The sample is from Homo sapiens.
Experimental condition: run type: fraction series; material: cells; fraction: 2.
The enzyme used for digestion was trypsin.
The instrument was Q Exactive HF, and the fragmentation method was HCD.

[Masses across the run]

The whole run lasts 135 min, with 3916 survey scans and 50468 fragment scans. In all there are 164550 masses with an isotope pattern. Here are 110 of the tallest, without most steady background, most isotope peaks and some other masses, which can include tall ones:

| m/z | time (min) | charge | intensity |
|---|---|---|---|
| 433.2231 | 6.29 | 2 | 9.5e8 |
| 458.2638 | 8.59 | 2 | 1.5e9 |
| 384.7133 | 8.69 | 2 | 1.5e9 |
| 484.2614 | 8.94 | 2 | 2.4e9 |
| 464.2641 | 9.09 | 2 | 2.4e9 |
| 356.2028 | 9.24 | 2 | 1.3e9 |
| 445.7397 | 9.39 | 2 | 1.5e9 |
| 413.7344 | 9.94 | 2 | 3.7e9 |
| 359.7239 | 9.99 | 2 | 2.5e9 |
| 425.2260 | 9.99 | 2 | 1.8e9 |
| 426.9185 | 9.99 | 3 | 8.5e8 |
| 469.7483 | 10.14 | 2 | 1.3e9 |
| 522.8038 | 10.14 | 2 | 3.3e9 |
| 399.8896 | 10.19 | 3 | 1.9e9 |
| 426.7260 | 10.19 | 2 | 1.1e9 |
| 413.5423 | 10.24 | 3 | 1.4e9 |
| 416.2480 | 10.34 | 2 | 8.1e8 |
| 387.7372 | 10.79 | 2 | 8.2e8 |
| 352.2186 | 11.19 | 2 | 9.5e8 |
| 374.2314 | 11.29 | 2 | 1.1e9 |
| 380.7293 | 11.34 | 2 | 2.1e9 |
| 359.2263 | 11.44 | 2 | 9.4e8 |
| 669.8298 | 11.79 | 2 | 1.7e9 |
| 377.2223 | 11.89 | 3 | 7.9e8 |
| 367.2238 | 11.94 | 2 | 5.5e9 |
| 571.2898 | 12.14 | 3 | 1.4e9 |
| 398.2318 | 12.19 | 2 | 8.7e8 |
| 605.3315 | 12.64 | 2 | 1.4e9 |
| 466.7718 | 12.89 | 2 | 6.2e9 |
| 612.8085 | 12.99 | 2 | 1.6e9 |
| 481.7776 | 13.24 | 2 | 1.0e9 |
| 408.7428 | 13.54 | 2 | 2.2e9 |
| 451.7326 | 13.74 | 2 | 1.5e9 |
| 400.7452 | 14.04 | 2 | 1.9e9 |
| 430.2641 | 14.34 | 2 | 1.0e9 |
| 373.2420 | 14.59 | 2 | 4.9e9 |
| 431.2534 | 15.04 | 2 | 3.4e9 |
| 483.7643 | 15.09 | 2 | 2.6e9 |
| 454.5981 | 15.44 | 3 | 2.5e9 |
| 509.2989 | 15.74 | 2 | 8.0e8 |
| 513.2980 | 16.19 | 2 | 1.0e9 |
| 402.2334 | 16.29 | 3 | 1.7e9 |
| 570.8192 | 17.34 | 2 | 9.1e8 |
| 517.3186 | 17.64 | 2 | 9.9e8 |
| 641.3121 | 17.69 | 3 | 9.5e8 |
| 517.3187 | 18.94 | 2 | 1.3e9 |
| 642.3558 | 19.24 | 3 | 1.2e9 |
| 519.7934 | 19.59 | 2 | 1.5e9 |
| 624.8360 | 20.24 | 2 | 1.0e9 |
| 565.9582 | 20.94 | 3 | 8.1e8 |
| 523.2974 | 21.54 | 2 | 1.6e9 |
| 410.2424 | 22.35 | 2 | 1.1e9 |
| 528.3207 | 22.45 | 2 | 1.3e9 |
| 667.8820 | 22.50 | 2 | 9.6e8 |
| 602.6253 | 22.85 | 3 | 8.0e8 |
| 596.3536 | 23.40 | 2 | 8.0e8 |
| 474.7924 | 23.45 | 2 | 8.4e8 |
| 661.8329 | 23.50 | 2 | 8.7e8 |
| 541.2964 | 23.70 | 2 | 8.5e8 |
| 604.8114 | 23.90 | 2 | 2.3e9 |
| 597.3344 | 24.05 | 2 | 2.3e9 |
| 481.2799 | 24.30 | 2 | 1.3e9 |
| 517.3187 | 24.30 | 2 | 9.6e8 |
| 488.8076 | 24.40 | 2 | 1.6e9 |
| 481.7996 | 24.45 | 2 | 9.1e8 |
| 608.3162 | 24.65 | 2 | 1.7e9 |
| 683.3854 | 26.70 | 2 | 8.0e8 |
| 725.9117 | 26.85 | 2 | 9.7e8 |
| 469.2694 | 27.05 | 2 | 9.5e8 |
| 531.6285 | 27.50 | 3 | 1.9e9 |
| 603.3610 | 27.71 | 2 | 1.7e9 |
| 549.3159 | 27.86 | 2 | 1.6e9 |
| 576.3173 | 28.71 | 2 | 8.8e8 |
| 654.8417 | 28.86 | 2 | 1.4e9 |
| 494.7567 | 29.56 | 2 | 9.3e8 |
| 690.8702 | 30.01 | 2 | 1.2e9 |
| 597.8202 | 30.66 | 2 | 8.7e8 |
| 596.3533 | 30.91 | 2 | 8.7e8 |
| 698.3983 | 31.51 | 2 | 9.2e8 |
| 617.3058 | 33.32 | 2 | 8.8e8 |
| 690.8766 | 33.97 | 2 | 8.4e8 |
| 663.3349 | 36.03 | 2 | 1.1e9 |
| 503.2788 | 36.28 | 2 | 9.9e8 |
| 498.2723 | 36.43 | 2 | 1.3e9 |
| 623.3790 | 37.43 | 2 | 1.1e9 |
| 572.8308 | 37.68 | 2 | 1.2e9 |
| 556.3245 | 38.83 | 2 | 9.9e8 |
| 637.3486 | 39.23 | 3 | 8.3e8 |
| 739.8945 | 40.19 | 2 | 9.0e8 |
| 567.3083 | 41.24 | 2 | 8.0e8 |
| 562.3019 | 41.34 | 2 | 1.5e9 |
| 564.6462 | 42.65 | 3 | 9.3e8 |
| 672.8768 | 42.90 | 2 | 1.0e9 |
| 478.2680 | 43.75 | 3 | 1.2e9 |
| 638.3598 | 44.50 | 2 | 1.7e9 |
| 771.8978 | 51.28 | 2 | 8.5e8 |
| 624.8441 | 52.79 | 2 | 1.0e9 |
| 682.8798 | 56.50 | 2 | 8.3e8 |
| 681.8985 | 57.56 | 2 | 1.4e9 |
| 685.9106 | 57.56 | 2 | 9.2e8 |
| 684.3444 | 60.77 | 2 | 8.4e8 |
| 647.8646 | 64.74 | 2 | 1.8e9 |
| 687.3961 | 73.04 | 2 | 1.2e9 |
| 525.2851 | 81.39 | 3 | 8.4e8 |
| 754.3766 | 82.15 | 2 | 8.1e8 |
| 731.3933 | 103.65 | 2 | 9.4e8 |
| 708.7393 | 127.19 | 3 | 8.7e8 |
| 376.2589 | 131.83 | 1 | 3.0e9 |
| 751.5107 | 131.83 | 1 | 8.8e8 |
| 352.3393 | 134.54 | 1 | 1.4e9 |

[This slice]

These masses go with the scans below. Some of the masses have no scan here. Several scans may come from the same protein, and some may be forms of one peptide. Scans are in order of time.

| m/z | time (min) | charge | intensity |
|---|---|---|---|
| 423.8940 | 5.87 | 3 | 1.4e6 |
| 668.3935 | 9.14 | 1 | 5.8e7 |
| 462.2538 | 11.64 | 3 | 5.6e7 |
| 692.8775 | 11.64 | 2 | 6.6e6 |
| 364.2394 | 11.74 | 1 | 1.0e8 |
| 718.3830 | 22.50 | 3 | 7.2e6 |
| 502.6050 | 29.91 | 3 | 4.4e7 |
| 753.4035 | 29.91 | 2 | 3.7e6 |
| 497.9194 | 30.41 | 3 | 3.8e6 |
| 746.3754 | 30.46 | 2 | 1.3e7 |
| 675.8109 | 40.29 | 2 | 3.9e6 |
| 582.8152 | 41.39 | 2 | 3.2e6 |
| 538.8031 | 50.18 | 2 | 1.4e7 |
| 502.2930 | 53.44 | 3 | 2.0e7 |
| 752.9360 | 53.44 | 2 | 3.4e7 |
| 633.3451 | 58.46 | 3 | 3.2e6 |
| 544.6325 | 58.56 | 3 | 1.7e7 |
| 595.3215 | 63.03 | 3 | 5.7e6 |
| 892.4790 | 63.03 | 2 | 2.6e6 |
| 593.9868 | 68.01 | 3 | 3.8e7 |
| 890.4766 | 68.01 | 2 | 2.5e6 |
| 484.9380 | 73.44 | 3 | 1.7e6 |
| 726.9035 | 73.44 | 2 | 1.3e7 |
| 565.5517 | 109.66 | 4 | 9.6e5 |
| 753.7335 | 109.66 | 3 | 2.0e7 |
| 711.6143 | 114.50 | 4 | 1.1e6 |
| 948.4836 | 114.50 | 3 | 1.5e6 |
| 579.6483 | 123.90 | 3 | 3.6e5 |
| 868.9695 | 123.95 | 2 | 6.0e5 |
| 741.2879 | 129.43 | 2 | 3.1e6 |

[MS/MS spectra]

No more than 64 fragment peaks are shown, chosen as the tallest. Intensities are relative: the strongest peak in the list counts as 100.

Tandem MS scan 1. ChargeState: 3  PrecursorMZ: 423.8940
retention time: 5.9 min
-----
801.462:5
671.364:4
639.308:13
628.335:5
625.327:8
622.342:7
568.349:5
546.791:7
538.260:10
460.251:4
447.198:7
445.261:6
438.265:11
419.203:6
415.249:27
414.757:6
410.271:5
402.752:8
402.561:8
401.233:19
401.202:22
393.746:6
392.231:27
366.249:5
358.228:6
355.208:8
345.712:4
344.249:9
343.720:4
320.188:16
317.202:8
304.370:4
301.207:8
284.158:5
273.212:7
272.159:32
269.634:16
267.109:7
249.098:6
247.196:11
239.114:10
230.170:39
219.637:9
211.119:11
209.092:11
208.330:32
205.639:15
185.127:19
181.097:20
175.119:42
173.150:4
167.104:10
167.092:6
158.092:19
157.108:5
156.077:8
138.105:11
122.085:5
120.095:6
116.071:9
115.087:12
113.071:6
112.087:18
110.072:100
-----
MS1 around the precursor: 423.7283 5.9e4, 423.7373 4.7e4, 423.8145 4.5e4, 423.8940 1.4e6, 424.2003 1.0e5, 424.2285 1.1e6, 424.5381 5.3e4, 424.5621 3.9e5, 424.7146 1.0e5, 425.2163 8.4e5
Ranked matches:
- [TMT6plex]-AHEGARPM[Oxidation]R (fairly high)
What each peak is: 175.119 [y1], 419.203 [y3], 301.207 [b1], 438.265 [b2], 219.637 [b2²⁺], 284.158 [b3²⁺], 157.108 [y1-H2O], 158.092 [y1-NH3], 355.208 [y3-CH4SO], 273.212 [a1], 410.271 [a2], 402.561 [parent-CH4SO³⁺], 110.072 [H immonium], 112.087 [R-NH3 immonium], 230.170 [whole tag]

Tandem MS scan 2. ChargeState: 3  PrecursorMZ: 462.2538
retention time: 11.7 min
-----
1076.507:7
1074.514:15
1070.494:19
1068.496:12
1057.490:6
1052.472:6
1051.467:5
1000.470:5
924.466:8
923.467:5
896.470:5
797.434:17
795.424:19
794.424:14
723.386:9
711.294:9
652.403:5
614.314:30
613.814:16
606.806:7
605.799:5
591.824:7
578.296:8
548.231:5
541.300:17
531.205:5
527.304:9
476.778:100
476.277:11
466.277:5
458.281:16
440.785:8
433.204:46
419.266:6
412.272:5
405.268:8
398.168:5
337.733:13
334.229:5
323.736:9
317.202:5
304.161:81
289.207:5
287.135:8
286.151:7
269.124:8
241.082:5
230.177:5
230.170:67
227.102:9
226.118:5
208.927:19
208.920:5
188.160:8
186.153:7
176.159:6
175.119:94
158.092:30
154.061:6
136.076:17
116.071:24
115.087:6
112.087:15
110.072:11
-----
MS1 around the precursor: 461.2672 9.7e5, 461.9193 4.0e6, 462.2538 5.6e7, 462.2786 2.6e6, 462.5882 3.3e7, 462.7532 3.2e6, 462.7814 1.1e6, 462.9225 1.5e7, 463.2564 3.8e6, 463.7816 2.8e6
Ranked matches:
- [TMT6plex]-SK[TMT6plex]YDEER (high)
What each peak is: 175.119 [y1], 304.161 [y2], 433.204 [y3], 548.231 [y4], 711.294 [y5], 317.202 [b1], 337.733 [b2²⁺], 419.266 [b3²⁺], 476.778 [b4²⁺], 541.300 [b5²⁺], 158.092 [y1-NH3], 286.151 [y2-H2O], 287.135 [y2-NH3], 531.205 [y4-NH3], 289.207 [a1], 112.087 [R-NH3 immonium], 136.076 [Y immonium], 230.170 [whole tag]

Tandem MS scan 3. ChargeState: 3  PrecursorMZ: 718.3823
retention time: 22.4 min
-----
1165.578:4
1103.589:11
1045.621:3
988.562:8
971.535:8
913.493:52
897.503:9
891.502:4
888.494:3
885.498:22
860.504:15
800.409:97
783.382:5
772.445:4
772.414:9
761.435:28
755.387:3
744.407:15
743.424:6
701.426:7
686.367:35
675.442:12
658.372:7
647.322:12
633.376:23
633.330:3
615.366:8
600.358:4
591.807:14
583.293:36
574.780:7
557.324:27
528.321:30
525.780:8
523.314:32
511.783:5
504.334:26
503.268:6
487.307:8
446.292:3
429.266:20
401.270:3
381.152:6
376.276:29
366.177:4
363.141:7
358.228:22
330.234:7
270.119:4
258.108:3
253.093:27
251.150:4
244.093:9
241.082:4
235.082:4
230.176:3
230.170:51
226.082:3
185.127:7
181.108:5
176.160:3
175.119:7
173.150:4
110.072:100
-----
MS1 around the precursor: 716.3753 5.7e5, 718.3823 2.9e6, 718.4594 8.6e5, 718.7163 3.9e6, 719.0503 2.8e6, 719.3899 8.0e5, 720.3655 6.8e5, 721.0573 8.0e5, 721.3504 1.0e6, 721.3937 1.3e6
Ranked matches:
- [TMT6plex]-QAQENLHDQVQEQK[TMT6plex] (high)
What each peak is: 376.276 [y1], 504.334 [y2], 633.376 [y3], 761.435 [y4], 860.504 [y5], 988.562 [y6], 1103.589 [y7], 358.228 [b1], 429.266 [b2], 557.324 [b3], 686.367 [b4], 800.409 [b5], 913.493 [b6], 525.780 [b7²⁺], 1165.578 [b8], 583.293 [b8²⁺], 647.322 [b9²⁺], 487.307 [y2-NH3], 615.366 [y3-H2O], 743.424 [y4-H2O], 744.407 [y4-NH3], 971.535 [y6-NH3], 783.382 [b5-NH3], 574.780 [b8-NH3²⁺], 330.234 [a1], 401.270 [a2], 658.372 [a4], 772.414 [a5], 885.498 [a6], 226.082 [internal EN-H2O], 244.093 [internal EN], 251.150 [internal LH], 253.093 [internal HD], 258.108 [internal QE], 366.177 [internal LHD], 381.152 [internal HDQ], 110.072 [H immonium], 230.170 [whole tag]

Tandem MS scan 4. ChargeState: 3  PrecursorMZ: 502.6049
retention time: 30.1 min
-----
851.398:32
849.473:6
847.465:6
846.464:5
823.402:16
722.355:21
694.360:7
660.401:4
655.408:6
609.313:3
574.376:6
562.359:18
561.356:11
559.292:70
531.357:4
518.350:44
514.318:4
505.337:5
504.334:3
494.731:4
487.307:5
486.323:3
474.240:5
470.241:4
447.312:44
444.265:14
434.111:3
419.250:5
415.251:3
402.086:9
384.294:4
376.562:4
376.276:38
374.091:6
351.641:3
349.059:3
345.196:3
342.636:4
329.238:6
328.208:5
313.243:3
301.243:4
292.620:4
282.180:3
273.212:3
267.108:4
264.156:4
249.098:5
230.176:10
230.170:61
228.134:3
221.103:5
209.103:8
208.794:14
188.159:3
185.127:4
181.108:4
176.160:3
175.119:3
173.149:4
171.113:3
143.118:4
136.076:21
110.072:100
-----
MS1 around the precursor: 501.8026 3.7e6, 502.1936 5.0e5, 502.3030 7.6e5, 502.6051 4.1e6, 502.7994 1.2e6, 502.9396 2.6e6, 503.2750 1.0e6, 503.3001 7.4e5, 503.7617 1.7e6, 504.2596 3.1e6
Ranked matches:
- [TMT6plex]-VDDYEHAAK[TMT6plex] (high)
What each peak is: 376.276 [y1], 447.312 [y2], 518.350 [y3], 655.408 [y4], 328.208 [y4²⁺], 329.238 [b1], 444.265 [b2], 559.292 [b3], 722.355 [b4], 851.398 [b5], 494.731 [b6²⁺], 301.243 [a1], 694.360 [a4], 823.402 [a5], 181.108 [internal HA-CO], 209.103 [internal HA], 249.098 [internal EH-H2O], 267.108 [internal EH], 110.072 [H immonium], 136.076 [Y immonium], 230.170 [whole tag]

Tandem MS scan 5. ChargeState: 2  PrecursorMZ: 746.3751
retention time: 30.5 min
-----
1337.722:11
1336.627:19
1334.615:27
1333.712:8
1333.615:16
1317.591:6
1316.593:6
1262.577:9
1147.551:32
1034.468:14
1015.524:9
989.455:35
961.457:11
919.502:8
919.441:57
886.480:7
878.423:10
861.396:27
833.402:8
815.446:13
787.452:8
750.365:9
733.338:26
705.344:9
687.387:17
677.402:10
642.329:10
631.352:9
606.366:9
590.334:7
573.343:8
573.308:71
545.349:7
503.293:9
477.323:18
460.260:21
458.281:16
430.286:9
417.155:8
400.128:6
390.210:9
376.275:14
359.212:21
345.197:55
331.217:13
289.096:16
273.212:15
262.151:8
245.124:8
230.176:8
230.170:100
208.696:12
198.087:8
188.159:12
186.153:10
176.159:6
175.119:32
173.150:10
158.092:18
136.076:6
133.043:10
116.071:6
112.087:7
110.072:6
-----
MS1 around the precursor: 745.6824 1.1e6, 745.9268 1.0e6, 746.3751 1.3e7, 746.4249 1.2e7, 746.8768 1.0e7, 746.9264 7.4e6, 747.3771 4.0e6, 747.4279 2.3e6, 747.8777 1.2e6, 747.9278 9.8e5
Ranked matches:
- [TMT6plex]-DLDC[Carbamidomethyl]QQLQSR (high)
What each peak is: 175.119 [y1], 262.151 [y2], 390.210 [y3], 503.293 [y4], 631.352 [y5], 919.441 [y7], 1034.468 [y8], 1147.551 [y9], 345.197 [b1], 458.281 [b2], 573.308 [b3], 733.338 [b4], 861.396 [b5], 989.455 [b6], 158.092 [y1-NH3], 245.124 [y2-NH3], 430.286 [a2], 705.344 [a4], 833.402 [a5], 961.457 [a6], 289.096 [internal C[Carbamidomethyl]Q], 417.155 [internal C[Carbamidomethyl]QQ], 112.087 [R-NH3 immonium], 133.043 [C(cam) immonium], 230.170 [whole tag]
Likely co-fragmented peptide: [TMT6plex]-ETLNQAETK[TMT6plex] [z=2] - 376.275 [y1], 460.260 [b2], 477.323 [y2], 573.343 [b3], 606.366 [y3], 677.402 [y4], 687.387 [b4], 815.446 [b5], 886.480 [b6], 919.502 [y6], 1015.524 [b7]

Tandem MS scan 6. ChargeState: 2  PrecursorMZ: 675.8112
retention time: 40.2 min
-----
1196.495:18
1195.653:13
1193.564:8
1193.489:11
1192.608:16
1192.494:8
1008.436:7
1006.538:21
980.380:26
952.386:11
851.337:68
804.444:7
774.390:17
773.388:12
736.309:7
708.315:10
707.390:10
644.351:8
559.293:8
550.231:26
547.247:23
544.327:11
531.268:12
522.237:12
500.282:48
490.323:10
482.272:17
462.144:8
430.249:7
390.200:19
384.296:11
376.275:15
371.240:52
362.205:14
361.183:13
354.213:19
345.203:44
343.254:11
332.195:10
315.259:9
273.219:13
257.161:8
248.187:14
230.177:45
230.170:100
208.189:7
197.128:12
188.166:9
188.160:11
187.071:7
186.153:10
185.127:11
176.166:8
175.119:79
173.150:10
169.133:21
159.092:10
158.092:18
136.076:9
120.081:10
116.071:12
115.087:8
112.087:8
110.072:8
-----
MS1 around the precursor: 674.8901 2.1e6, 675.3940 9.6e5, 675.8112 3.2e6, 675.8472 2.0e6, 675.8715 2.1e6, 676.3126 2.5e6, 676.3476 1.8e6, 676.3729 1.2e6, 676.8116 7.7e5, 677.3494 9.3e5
Ranked matches:
- [TMT6plex]-C[Carbamidomethyl]C[Carbamidomethyl]WDEPVR (high)
What each peak is: 175.119 [y1], 371.240 [y3], 500.282 [y4], 390.200 [b1], 550.231 [b2], 736.309 [b3], 851.337 [b4], 980.380 [b5], 158.092 [y1-NH3], 257.161 [y2-NH3], 354.213 [y3-NH3], 482.272 [y4-H2O], 362.205 [a1], 522.237 [a2], 708.315 [a3], 952.386 [a5], 462.144 [internal C[Carbamidomethyl]WD], 112.087 [R-NH3 immonium], 159.092 [W immonium], 230.170 [whole tag]

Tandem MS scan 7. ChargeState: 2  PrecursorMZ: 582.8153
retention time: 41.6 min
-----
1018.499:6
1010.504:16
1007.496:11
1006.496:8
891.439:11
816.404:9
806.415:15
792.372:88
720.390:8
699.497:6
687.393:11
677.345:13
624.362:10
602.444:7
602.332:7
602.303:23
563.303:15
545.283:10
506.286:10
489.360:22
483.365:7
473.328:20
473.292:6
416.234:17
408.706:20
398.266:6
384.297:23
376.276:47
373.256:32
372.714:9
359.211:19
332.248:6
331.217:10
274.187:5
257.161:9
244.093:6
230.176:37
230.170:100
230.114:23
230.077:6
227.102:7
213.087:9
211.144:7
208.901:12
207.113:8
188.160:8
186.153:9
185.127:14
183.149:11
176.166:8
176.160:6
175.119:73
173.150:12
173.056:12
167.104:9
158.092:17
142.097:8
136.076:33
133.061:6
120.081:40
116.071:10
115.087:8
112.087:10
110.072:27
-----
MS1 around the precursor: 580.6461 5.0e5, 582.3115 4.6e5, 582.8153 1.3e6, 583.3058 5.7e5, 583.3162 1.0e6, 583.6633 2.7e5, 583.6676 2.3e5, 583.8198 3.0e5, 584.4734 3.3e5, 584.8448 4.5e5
Ranked matches:
- [TMT6plex]-EGFNDVVR (high)
What each peak is: 175.119 [y1], 274.187 [y2], 373.256 [y3], 806.415 [y7], 359.211 [b1], 416.234 [b2], 563.303 [b3], 677.345 [b4], 792.372 [b5], 891.439 [b6], 158.092 [y1-NH3], 257.161 [y2-NH3], 331.217 [a1], 112.087 [R-NH3 immonium], 120.081 [F immonium], 230.170 [whole tag]

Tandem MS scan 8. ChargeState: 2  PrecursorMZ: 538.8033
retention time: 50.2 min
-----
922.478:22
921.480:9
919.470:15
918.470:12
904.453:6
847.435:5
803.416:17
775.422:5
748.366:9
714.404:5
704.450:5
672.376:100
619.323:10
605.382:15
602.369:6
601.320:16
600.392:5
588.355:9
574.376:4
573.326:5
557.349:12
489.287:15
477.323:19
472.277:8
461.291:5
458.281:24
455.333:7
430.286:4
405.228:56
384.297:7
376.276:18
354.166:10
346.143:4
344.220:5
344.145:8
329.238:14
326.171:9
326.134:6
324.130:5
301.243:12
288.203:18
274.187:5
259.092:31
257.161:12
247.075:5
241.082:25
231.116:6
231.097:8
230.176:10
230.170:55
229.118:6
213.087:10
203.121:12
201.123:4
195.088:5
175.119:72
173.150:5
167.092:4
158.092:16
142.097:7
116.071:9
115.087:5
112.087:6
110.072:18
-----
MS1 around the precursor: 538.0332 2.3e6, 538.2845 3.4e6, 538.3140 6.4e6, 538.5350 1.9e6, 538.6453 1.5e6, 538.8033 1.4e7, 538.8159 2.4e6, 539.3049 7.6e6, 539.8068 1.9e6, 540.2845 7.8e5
Ranked matches:
- [TMT6plex]-VEVDMVR (high)
What each peak is: 175.119 [y1], 274.187 [y2], 405.228 [y3], 619.323 [y5], 748.366 [y6], 329.238 [b1], 458.281 [b2], 557.349 [b3], 672.376 [b4], 803.416 [b5], 158.092 [y1-NH3], 257.161 [y2-NH3], 301.243 [a1], 430.286 [a2], 775.422 [a5], 201.123 [internal EV-CO], 203.121 [internal MV-CO], 229.118 [internal EV], 231.116 [internal MV], 247.075 [internal DM], 326.134 [internal EVD-H2O], 344.145 [internal EVD], 346.143 [internal VDM], 112.087 [R-NH3 immonium], 230.170 [whole tag]

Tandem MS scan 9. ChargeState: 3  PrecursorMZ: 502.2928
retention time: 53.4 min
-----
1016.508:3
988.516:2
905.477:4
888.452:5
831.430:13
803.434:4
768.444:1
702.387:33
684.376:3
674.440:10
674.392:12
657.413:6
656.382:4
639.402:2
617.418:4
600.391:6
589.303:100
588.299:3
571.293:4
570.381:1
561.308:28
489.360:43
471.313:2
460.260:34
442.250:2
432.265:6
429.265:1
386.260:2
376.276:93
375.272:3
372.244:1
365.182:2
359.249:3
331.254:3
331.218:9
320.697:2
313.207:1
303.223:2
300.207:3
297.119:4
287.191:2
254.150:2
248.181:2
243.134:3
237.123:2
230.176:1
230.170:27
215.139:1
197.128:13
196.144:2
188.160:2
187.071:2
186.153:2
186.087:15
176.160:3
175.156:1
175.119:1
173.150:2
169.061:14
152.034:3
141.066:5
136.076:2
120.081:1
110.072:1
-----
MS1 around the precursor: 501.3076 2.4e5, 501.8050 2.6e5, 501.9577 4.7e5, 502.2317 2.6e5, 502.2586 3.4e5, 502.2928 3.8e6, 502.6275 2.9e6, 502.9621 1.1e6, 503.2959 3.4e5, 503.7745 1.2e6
Ranked matches:
- [TMT6plex]-TEELEGQIK[TMT6plex] (high)
What each peak is: 376.276 [y1], 489.360 [y2], 617.418 [y3], 674.440 [y4], 331.218 [b1], 460.260 [b2], 589.303 [b3], 702.387 [b4], 831.430 [b5], 888.452 [b6], 1016.508 [b7], 359.249 [y1-NH3], 600.391 [y3-NH3], 657.413 [y4-NH3], 442.250 [b2-H2O], 571.293 [b3-H2O], 684.376 [b4-H2O], 303.223 [a1], 432.265 [a2], 561.308 [a3], 674.392 [a4], 803.434 [a5], 988.516 [a7], 169.061 [internal EG-H2O], 186.087 [internal GQ], 187.071 [internal EG], 215.139 [internal EL-CO], 243.134 [internal EL], 230.170 [whole tag]

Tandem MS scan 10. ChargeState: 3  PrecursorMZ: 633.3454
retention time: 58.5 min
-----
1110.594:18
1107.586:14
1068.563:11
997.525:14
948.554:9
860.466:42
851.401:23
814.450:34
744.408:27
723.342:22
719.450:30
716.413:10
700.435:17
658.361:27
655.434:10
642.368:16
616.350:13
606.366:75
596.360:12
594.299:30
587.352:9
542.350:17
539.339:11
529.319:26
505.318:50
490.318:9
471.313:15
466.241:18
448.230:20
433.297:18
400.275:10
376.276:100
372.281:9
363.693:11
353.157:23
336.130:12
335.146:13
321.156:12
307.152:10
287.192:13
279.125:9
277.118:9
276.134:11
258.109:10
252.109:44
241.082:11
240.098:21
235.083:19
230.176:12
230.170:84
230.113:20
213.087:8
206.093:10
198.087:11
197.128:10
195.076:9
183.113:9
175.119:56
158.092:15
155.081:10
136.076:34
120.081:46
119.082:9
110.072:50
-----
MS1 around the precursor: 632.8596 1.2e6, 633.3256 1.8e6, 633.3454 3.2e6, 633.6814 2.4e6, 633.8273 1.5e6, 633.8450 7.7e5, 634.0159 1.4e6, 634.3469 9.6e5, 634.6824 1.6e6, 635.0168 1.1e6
Ranked matches:
- NHTLQEQVTQLTEK[TMT6plex] (high)
What each peak is: 376.276 [y1], 505.318 [y2], 606.366 [y3], 719.450 [y4], 948.554 [y6], 252.109 [b2], 353.157 [b3], 466.241 [b4], 594.299 [b5], 723.342 [b6], 851.401 [b7], 235.083 [b2-NH3], 335.146 [b3-H2O], 336.130 [b3-NH3], 448.230 [b4-H2O], 110.072 [H immonium], 230.170 [whole tag]

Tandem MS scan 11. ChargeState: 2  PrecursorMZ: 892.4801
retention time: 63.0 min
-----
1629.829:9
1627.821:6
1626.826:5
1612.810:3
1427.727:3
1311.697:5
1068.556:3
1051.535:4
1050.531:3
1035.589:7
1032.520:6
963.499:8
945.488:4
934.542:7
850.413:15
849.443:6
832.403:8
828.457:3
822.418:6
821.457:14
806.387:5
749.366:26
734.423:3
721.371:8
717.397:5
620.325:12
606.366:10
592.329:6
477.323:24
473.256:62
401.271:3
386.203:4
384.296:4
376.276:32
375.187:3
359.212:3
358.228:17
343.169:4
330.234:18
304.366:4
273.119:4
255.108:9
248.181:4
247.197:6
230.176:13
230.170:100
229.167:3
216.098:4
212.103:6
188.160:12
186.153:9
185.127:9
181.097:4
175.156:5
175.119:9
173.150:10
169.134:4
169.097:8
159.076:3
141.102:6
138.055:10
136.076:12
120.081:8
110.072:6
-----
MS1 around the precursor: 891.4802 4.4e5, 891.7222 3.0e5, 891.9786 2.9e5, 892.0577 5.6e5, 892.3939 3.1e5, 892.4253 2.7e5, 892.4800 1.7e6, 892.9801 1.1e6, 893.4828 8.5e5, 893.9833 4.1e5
Ranked matches:
- [TMT6plex]-QDFETLSQETK[TMT6plex] (high)
What each peak is: 376.276 [y1], 477.323 [y2], 606.366 [y3], 734.423 [y4], 821.457 [y5], 934.542 [y6], 1035.589 [y7], 1311.697 [y9], 358.228 [b1], 473.256 [b2], 620.325 [b3], 749.366 [b4], 850.413 [b5], 963.499 [b6], 1050.531 [b7], 717.397 [y4-NH3], 832.403 [b5-H2O], 945.488 [b6-H2O], 1032.520 [b7-H2O], 330.234 [a1], 592.329 [a3], 721.371 [a4], 822.418 [a5], 216.098 [internal SQ], 120.081 [F immonium], 230.170 [whole tag]

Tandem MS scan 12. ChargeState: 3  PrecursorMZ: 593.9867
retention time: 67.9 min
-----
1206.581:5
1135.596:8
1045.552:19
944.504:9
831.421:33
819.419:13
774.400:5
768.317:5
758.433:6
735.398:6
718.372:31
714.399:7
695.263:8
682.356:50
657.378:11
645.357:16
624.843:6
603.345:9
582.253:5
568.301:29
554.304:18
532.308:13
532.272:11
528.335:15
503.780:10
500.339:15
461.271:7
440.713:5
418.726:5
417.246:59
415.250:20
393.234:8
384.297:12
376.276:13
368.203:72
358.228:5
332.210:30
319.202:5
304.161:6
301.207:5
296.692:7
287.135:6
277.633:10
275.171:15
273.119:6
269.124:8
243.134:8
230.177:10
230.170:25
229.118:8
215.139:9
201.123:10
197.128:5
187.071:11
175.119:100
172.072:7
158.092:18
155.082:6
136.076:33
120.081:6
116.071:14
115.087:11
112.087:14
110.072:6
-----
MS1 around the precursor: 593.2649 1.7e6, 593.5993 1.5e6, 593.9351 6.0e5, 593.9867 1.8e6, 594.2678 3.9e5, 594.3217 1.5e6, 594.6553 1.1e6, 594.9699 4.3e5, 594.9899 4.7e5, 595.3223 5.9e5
Ranked matches:
- [TMT6plex]-YRADTLGELDLER (high)
What each peak is: 175.119 [y1], 304.161 [y2], 417.246 [y3], 532.272 [y4], 645.357 [y5], 774.400 [y6], 831.421 [y7], 944.504 [y8], 1045.552 [y9], 393.234 [b1], 275.171 [b2²⁺], 735.398 [b4], 368.203 [b4²⁺], 418.726 [b5²⁺], 503.780 [b7²⁺], 1135.596 [b8], 568.301 [b8²⁺], 624.843 [b9²⁺], 682.356 [b10²⁺], 158.092 [y1-NH3], 287.135 [y2-NH3], 532.308 [b2-NH3], 603.345 [b3-NH3], 718.372 [b4-NH3], 819.419 [b5-NH3], 187.071 [internal AD], 197.128 [internal TL-H2O], 201.123 [internal LD-CO], 215.139 [internal TL], 229.118 [internal LD], 243.134 [internal EL], 112.087 [R-NH3 immonium], 136.076 [Y immonium], 230.170 [whole tag]

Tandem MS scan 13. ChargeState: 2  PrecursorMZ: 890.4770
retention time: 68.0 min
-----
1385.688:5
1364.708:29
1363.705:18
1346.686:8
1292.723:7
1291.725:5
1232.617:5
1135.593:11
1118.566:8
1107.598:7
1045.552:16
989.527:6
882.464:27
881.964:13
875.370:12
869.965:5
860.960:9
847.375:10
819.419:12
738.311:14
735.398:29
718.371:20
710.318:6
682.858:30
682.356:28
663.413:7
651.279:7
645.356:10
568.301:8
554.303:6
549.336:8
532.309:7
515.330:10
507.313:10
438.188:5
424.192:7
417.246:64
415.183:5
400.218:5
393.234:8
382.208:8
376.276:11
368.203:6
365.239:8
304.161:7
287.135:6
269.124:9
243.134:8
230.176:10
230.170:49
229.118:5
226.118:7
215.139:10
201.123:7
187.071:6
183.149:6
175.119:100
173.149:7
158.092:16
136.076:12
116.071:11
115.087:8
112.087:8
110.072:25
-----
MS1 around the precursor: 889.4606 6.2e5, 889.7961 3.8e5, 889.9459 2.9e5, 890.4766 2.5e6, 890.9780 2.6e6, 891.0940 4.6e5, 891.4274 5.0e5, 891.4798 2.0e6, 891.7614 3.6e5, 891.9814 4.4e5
Same neutral mass as scan 12, at another charge and at about the same time. Shared peaks include that scan's b8, b8²⁺, b10²⁺, y1, y2, y3, y5 and y9.
Ranked matches:
- [TMT6plex]-YRADTLGELDLER (high)
What each peak is: 175.119 [y1], 304.161 [y2], 417.246 [y3], 645.356 [y5], 1045.552 [y9], 393.234 [b1], 549.336 [b2], 735.398 [b4], 1135.593 [b8], 568.301 [b8²⁺], 1363.705 [b10], 682.356 [b10²⁺], 158.092 [y1-NH3], 287.135 [y2-NH3], 400.218 [y3-NH3], 532.309 [b2-NH3], 718.371 [b4-NH3], 819.419 [b5-NH3], 989.527 [b7-NH3], 1118.566 [b8-NH3], 1346.686 [b10-NH3], 365.239 [a1], 1107.598 [a8], 881.964 [parent-NH3²⁺], 187.071 [internal AD], 201.123 [internal LD-CO], 215.139 [internal TL], 229.118 [internal LD], 243.134 [internal EL], 415.183 [internal GELD], 112.087 [R-NH3 immonium], 136.076 [Y immonium], 230.170 [whole tag], 682.858 [b10²⁺ M+1], 882.464 [parent-NH3²⁺ M+1], 1364.708 [b10 M+1]

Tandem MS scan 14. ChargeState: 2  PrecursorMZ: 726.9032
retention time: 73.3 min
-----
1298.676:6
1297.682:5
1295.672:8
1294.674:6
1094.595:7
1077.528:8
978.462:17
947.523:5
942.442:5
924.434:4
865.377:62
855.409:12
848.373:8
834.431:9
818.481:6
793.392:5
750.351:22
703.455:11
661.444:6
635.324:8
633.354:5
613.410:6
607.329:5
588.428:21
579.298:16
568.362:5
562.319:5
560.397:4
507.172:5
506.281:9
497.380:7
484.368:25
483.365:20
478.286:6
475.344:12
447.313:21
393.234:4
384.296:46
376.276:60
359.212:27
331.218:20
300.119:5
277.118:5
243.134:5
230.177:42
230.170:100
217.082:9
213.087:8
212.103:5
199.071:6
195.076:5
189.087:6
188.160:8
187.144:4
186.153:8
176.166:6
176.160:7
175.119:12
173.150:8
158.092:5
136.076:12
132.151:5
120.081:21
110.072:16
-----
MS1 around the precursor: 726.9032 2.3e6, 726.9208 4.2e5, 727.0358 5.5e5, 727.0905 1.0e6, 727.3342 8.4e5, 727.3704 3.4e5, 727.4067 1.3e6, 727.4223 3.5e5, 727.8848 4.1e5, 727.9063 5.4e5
Ranked matches:
- [TMT6plex]-EFEDDLVK[TMT6plex] (high)
What each peak is: 376.276 [y1], 475.344 [y2], 588.428 [y3], 703.455 [y4], 818.481 [y5], 947.523 [y6], 1094.595 [y7], 359.212 [b1], 506.281 [b2], 635.324 [b3], 750.351 [b4], 865.377 [b5], 978.462 [b6], 1077.528 [b7], 331.218 [a1], 478.286 [a2], 607.329 [a3], 507.172 [internal FEDD], 120.081 [F immonium], 230.170 [whole tag]

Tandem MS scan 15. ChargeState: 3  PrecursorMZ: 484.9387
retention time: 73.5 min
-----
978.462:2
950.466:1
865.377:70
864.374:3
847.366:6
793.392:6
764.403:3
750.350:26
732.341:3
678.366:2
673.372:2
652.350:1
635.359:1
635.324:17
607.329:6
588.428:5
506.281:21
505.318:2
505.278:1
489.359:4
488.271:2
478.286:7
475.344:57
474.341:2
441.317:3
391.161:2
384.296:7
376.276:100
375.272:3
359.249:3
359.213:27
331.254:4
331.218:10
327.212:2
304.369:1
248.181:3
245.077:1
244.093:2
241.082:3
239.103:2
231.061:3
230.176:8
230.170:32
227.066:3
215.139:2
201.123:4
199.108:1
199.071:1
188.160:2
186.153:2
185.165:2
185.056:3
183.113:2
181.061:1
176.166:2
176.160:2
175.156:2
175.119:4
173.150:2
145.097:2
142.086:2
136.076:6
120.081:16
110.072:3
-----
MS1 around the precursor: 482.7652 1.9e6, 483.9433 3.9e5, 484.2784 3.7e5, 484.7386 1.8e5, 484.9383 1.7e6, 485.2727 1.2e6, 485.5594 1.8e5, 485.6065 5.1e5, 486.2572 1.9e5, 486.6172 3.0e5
Same neutral mass as scan 14, at another charge and at about the same time. The peaks in common include that scan's b2, b3, b4, b5, b6, y1, y2 and y3.
Ranked matches:
- [TMT6plex]-EFEDDLVK[TMT6plex] (high)
What each peak is: 376.276 [y1], 475.344 [y2], 588.428 [y3], 359.213 [b1], 506.281 [b2], 635.324 [b3], 750.350 [b4], 865.377 [b5], 978.462 [b6], 359.249 [y1-NH3], 488.271 [b2-H2O], 732.341 [b4-H2O], 847.366 [b5-H2O], 331.218 [a1], 478.286 [a2], 607.329 [a3], 950.466 [a6], 227.066 [internal ED-H2O], 231.061 [internal DD], 245.077 [internal ED], 120.081 [F immonium], 230.170 [whole tag]

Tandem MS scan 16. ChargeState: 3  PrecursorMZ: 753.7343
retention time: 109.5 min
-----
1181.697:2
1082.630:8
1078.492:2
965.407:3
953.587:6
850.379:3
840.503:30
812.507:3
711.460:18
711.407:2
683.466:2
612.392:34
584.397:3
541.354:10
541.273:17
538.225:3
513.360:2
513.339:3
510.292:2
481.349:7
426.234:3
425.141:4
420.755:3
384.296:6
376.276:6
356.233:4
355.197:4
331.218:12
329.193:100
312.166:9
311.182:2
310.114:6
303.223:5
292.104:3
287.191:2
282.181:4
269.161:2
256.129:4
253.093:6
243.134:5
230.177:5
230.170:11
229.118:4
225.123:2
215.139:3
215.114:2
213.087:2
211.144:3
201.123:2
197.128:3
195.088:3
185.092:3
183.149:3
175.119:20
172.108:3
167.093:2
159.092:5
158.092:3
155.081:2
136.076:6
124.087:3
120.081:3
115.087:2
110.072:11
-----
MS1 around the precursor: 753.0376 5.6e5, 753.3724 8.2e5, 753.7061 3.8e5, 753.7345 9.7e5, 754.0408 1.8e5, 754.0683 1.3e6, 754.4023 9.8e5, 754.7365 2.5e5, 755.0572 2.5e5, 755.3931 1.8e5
Ranked matches:
- [TMT6plex]-TPLAVELEVLDGHDPDPGR (high)
What each peak is: 175.119 [y1], 329.193 [y3], 541.273 [y5], 850.379 [y8], 965.407 [y9], 1078.492 [y10], 331.218 [b1], 541.354 [b3], 612.392 [b4], 711.460 [b5], 840.503 [b6], 953.587 [b7], 1082.630 [b8], 1181.697 [b9], 158.092 [y1-NH3], 215.114 [y2-NH3], 311.182 [y3-H2O], 312.166 [y3-NH3], 303.223 [a1], 513.360 [a3], 584.397 [a4], 683.466 [a5], 812.507 [a6], 155.081 [internal PG], 167.093 [internal GH-CO], 183.149 [internal PL-CO], 185.092 [internal DP-CO], 195.088 [internal GH], 201.123 [internal VE-CO], 211.144 [internal PL], 213.087 [internal DP], 215.139 [internal EL-CO], 225.123 [internal EL-H2O], 229.118 [internal VE], 243.134 [internal EL], 253.093 [internal HD], 282.181 [internal PLA], 310.114 [internal DGH], 425.141 [internal DGHD], 510.292 [internal PLAVE], 110.072 [H immonium], 230.170 [whole tag]

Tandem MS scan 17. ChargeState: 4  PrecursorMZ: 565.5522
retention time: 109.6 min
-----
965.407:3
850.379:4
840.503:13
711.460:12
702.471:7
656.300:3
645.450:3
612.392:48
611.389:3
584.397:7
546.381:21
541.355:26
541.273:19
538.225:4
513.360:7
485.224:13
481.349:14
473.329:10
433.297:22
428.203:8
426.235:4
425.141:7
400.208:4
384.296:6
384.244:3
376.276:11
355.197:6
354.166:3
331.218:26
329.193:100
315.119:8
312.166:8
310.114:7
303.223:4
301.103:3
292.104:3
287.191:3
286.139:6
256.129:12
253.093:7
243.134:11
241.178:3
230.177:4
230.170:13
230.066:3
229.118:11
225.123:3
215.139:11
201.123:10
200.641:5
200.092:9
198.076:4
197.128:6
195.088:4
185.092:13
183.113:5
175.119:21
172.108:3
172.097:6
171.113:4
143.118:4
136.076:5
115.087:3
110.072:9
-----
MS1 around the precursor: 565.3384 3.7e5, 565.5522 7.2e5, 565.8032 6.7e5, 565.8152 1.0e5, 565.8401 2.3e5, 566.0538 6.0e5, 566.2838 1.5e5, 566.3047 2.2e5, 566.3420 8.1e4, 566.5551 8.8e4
The same neutral mass as scan 16, at another charge and at about the same time. Shared peaks include scan 16's b4, b5, b6, y1, y3, y5, y8 and y9.
Ranked matches:
- [TMT6plex]-TPLAVELEVLDGHDPDPGR (high)
What each peak is: 175.119 [y1], 329.193 [y3], 541.273 [y5], 656.300 [y6], 850.379 [y8], 965.407 [y9], 331.218 [b1], 541.355 [b3], 612.392 [b4], 711.460 [b5], 840.503 [b6], 312.166 [y3-NH3], 303.223 [a1], 513.360 [a3], 584.397 [a4], 143.118 [internal AV-CO], 171.113 [internal AV], 195.088 [internal GH], 201.123 [internal VE-CO], 215.139 [internal EL-CO], 225.123 [internal EL-H2O], 229.118 [internal VE], 243.134 [internal EL], 253.093 [internal HD], 286.139 [internal LDG], 310.114 [internal DGH], 425.141 [internal DGHD], 110.072 [H immonium], 230.170 [whole tag]

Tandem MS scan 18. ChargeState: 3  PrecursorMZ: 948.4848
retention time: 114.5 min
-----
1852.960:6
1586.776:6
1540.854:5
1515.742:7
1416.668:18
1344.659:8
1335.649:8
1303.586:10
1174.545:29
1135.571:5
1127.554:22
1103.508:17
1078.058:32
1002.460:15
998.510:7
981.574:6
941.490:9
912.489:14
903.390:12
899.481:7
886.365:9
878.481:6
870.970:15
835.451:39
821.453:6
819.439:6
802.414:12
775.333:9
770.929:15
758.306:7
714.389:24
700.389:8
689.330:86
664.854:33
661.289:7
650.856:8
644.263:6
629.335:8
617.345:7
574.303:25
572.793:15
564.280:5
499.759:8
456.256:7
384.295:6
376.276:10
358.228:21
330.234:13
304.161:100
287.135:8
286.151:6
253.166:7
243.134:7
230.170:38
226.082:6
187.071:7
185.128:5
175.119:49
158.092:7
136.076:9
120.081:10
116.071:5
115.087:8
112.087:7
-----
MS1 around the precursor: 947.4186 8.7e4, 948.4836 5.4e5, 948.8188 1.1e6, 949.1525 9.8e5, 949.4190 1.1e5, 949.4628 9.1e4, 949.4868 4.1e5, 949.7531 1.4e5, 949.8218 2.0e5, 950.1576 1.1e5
Ranked matches:
- [TMT6plex]-QTDDLRGEIAVLEATVQNNQDER (high)
What each peak is: 175.119 [y1], 304.161 [y2], 661.289 [y5], 775.333 [y6], 903.390 [y7], 1002.460 [y8], 1103.508 [y9], 1174.545 [y10], 1303.586 [y11], 1416.668 [y12], 1515.742 [y13], 1586.776 [y14], 1078.058 [y19²⁺], 1135.571 [y20²⁺], 358.228 [b1], 574.303 [b3], 689.330 [b4], 802.414 [b5], 572.793 [b8²⁺], 629.335 [b9²⁺], 664.854 [b10²⁺], 714.389 [b11²⁺], 1540.854 [b12], 770.929 [b12²⁺], 835.451 [b13²⁺], 870.970 [b14²⁺], 158.092 [y1-NH3], 286.151 [y2-H2O], 287.135 [y2-NH3], 644.263 [y5-NH3], 758.306 [y6-NH3], 886.365 [y7-NH3], 941.490 [b6-NH3], 998.510 [b7-NH3], 499.759 [b7-NH3²⁺], 1127.554 [b8-NH3], 564.280 [b8-NH3²⁺], 912.489 [b15-H2O²⁺], 330.234 [a1], 185.128 [internal IA], 187.071 [internal GE], 243.134 [internal EI], 456.256 [internal LRGE], 112.087 [R-NH3 immonium], 230.170 [whole tag]

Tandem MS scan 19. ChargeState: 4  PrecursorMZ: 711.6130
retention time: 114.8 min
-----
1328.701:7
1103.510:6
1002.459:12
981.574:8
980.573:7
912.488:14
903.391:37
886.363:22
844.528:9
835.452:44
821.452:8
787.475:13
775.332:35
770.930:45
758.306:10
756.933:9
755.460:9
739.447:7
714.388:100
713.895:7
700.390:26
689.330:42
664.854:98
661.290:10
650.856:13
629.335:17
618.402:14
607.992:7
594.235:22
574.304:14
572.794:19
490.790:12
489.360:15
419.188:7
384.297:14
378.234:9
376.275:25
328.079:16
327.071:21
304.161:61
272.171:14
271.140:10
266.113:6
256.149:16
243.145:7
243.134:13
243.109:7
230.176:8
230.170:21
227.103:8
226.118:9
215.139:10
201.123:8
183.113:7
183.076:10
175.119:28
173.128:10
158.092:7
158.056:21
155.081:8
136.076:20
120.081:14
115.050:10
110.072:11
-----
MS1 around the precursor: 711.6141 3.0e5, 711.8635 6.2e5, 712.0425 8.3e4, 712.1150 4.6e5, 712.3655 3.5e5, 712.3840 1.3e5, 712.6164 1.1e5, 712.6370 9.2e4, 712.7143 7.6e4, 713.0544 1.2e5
The same neutral mass as scan 18, at another charge and at about the same time. Recurring here: scan 18's b13²⁺, y1, y2, y5, y6, y7, y8 and y9.
Ranked matches:
- [TMT6plex]-QTDDLRGEIAVLEATVQNNQDER (high)
What each peak is: 175.119 [y1], 304.161 [y2], 419.188 [y3], 661.290 [y5], 775.332 [y6], 903.391 [y7], 1002.459 [y8], 1103.510 [y9], 574.304 [b3], 689.330 [b4], 572.794 [b8²⁺], 629.335 [b9²⁺], 1328.701 [b10], 664.854 [b10²⁺], 714.388 [b11²⁺], 770.930 [b12²⁺], 835.452 [b13²⁺], 158.092 [y1-NH3], 758.306 [y6-NH3], 886.363 [y7-NH3], 912.488 [b15-H2O²⁺], 173.128 [internal TV-CO], 183.113 [internal TV-H2O], 201.123 [internal TV], 215.139 [internal EI-CO], 243.109 [internal QN], 243.134 [internal EI], 230.170 [whole tag]

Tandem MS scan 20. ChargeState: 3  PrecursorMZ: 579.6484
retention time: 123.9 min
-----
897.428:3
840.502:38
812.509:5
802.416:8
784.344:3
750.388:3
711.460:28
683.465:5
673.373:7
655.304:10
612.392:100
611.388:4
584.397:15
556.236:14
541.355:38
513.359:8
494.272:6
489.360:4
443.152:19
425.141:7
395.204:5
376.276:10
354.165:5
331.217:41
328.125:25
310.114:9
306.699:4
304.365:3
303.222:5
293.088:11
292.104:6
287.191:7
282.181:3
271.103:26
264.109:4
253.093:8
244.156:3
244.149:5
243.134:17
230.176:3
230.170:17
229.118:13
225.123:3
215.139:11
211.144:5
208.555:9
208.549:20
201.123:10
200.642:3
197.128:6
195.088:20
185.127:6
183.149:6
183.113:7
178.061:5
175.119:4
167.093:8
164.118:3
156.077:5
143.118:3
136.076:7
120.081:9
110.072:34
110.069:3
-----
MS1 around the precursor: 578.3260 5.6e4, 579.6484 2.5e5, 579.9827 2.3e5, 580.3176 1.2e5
Compared with scan 17, the neutral mass is about 522.26 Da lighter. Shared peaks include scan 17's b1, b3, b4, b5 and b6. Shifted by that mass: that scan's y8 to 328.125 (y3 here), y9 to 443.152 (y4 here).
Ranked matches:
- [TMT6plex]-TPLAVELEVLDGHD (high)
What each peak is: 271.103 [y2], 328.125 [y3], 443.152 [y4], 556.236 [y5], 655.304 [y6], 784.344 [y7], 897.428 [y8], 331.217 [b1], 541.355 [b3], 612.392 [b4], 711.460 [b5], 840.502 [b6], 253.093 [y2-H2O], 310.114 [y3-H2O], 425.141 [y4-H2O], 303.222 [a1], 513.359 [a3], 584.397 [a4], 683.465 [a5], 812.509 [a6], 167.093 [internal GH-CO], 183.149 [internal PL-CO], 185.127 [internal LA], 195.088 [internal GH], 201.123 [internal VE-CO], 211.144 [internal PL], 215.139 [internal EL-CO], 225.123 [internal EL-H2O], 229.118 [internal VE], 243.134 [internal EL], 282.181 [internal PLA], 110.072 [H immonium], 230.170 [whole tag]

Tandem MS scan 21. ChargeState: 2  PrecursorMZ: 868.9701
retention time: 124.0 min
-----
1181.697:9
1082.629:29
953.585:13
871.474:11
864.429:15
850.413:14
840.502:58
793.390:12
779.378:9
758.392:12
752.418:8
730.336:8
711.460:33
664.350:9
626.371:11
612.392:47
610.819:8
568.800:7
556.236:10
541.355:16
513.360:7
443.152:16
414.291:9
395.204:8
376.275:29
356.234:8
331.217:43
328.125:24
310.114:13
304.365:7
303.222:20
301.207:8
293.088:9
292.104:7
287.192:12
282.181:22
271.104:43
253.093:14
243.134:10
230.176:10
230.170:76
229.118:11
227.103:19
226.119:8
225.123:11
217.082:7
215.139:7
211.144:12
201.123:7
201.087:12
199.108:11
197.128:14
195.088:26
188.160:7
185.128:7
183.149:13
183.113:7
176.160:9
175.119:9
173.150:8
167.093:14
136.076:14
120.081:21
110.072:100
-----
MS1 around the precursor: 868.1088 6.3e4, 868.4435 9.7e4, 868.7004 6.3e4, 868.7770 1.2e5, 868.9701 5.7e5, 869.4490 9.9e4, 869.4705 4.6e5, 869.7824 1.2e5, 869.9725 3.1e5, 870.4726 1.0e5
Same neutral mass as scan 20, in a different charge state and at about the same time. Shared peaks include that scan's b3, b4, b5, b6, y2, y3, y4 and y5.
Ranked matches:
- [TMT6plex]-TPLAVELEVLDGHD (high)
What each peak is: 271.104 [y2], 328.125 [y3], 443.152 [y4], 556.236 [y5], 331.217 [b1], 541.355 [b3], 612.392 [b4], 711.460 [b5], 840.502 [b6], 953.585 [b7], 1082.629 [b8], 1181.697 [b9], 253.093 [y2-H2O], 310.114 [y3-H2O], 303.222 [a1], 513.360 [a3], 167.093 [internal GH-CO], 183.149 [internal PL-CO], 185.128 [internal LA], 195.088 [internal GH], 201.123 [internal VE-CO], 211.144 [internal PL], 215.139 [internal EL-CO], 225.123 [internal EL-H2O], 229.118 [internal VE], 243.134 [internal EL], 282.181 [internal PLA], 110.072 [H immonium], 230.170 [whole tag]

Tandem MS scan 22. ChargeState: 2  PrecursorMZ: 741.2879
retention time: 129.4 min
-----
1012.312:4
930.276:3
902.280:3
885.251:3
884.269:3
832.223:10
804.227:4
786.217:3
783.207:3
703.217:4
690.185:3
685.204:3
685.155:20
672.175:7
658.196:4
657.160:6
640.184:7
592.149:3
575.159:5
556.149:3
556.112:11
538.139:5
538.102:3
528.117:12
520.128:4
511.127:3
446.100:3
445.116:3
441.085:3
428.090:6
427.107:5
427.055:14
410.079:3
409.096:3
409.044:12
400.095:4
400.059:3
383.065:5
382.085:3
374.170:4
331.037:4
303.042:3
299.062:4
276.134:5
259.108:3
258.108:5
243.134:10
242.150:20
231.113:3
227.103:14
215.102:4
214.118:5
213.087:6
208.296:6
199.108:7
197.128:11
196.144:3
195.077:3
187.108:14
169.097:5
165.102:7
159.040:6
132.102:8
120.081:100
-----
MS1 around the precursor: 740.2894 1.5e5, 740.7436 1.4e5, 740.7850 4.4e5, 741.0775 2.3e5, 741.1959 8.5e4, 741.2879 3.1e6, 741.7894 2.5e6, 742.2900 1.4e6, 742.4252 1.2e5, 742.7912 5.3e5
Ranked matches: no reliable match

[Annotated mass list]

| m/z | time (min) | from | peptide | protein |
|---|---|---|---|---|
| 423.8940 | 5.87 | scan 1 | [TMT6plex]-AHEGARPM[Oxidation]R | CORO1C (or a close relative) |
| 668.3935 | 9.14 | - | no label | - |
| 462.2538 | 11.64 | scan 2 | [TMT6plex]-SK[TMT6plex]YDEER | EEA1 (or a close relative) |
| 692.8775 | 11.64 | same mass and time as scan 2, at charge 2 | [TMT6plex]-SK[TMT6plex]YDEER | EEA1 (or a close relative) |
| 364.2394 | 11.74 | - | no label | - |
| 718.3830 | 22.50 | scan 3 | [TMT6plex]-QAQENLHDQVQEQK[TMT6plex] | EEA1 |
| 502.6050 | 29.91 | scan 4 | [TMT6plex]-VDDYEHAAK[TMT6plex] | RNMT |
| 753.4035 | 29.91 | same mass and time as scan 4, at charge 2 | [TMT6plex]-VDDYEHAAK[TMT6plex] | RNMT |
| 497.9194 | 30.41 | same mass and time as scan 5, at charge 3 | [TMT6plex]-DLDC[Carbamidomethyl]QQLQSR | EEA1 |
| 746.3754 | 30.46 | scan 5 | [TMT6plex]-DLDC[Carbamidomethyl]QQLQSR | EEA1 |
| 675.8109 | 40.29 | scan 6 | [TMT6plex]-C[Carbamidomethyl]C[Carbamidomethyl]WDEPVR | ACOT1 (or a close relative) |
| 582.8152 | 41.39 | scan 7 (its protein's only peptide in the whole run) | [TMT6plex]-EGFNDVVR | QRSL1 (rests on one peptide) |
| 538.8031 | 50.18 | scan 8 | [TMT6plex]-VEVDMVR | PIGS |
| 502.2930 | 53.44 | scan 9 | [TMT6plex]-TEELEGQIK[TMT6plex] | EEA1 |
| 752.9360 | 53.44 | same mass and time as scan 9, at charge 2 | [TMT6plex]-TEELEGQIK[TMT6plex] | EEA1 |
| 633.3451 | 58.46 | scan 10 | NHTLQEQVTQLTEK[TMT6plex] | EEA1 |
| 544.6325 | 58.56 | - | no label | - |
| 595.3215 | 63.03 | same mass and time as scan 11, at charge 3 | [TMT6plex]-QDFETLSQETK[TMT6plex] | EEA1 |
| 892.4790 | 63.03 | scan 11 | [TMT6plex]-QDFETLSQETK[TMT6plex] | EEA1 |
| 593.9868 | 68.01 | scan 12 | [TMT6plex]-YRADTLGELDLER | ACOT1 (or a close relative) |
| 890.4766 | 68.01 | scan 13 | [TMT6plex]-YRADTLGELDLER | ACOT1 (or a close relative) |
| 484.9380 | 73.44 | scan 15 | [TMT6plex]-EFEDDLVK[TMT6plex] | RNMT |
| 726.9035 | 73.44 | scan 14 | [TMT6plex]-EFEDDLVK[TMT6plex] | RNMT |
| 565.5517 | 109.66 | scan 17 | [TMT6plex]-TPLAVELEVLDGHDPDPGR | ACOT1 (or a close relative) |
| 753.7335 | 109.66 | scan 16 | [TMT6plex]-TPLAVELEVLDGHDPDPGR | ACOT1 (or a close relative) |
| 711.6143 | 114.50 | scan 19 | [TMT6plex]-QTDDLRGEIAVLEATVQNNQDER | EEA1 |
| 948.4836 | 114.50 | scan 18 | [TMT6plex]-QTDDLRGEIAVLEATVQNNQDER | EEA1 |
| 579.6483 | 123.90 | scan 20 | [TMT6plex]-TPLAVELEVLDGHD | ACOT1 (or a close relative) |
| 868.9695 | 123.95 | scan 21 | [TMT6plex]-TPLAVELEVLDGHD | ACOT1 (or a close relative) |
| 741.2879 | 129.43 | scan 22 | no label | - |

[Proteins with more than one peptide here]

- Scans 2, 3, 5, 9, 10, 11, 18 and 19: 7 peptides of Early endosome antigen 1 (EEA1, Q15075). These scans cover residues 177-183, 343-352, 570-583, 593-606, 725-733, 814-824 and 1270-1292 of its 1411 residues. 1 of the peptides could also come from a close relative.
- Scans 4, 14 and 15: 2 peptides of mRNA cap guanine-N(7) methyltransferase (RNMT, O43148). These scans cover residues 61-68 and 434-442 of its 476 residues.
- Scans 6, 12, 13, 16, 17, 20 and 21: 4 peptides of Acyl-coenzyme A thioesterase 1 (ACOT1, Q86TX2). These scans cover residues 13-20, 52-64 and 100-118 of its 421 residues. Each could also come from a close relative.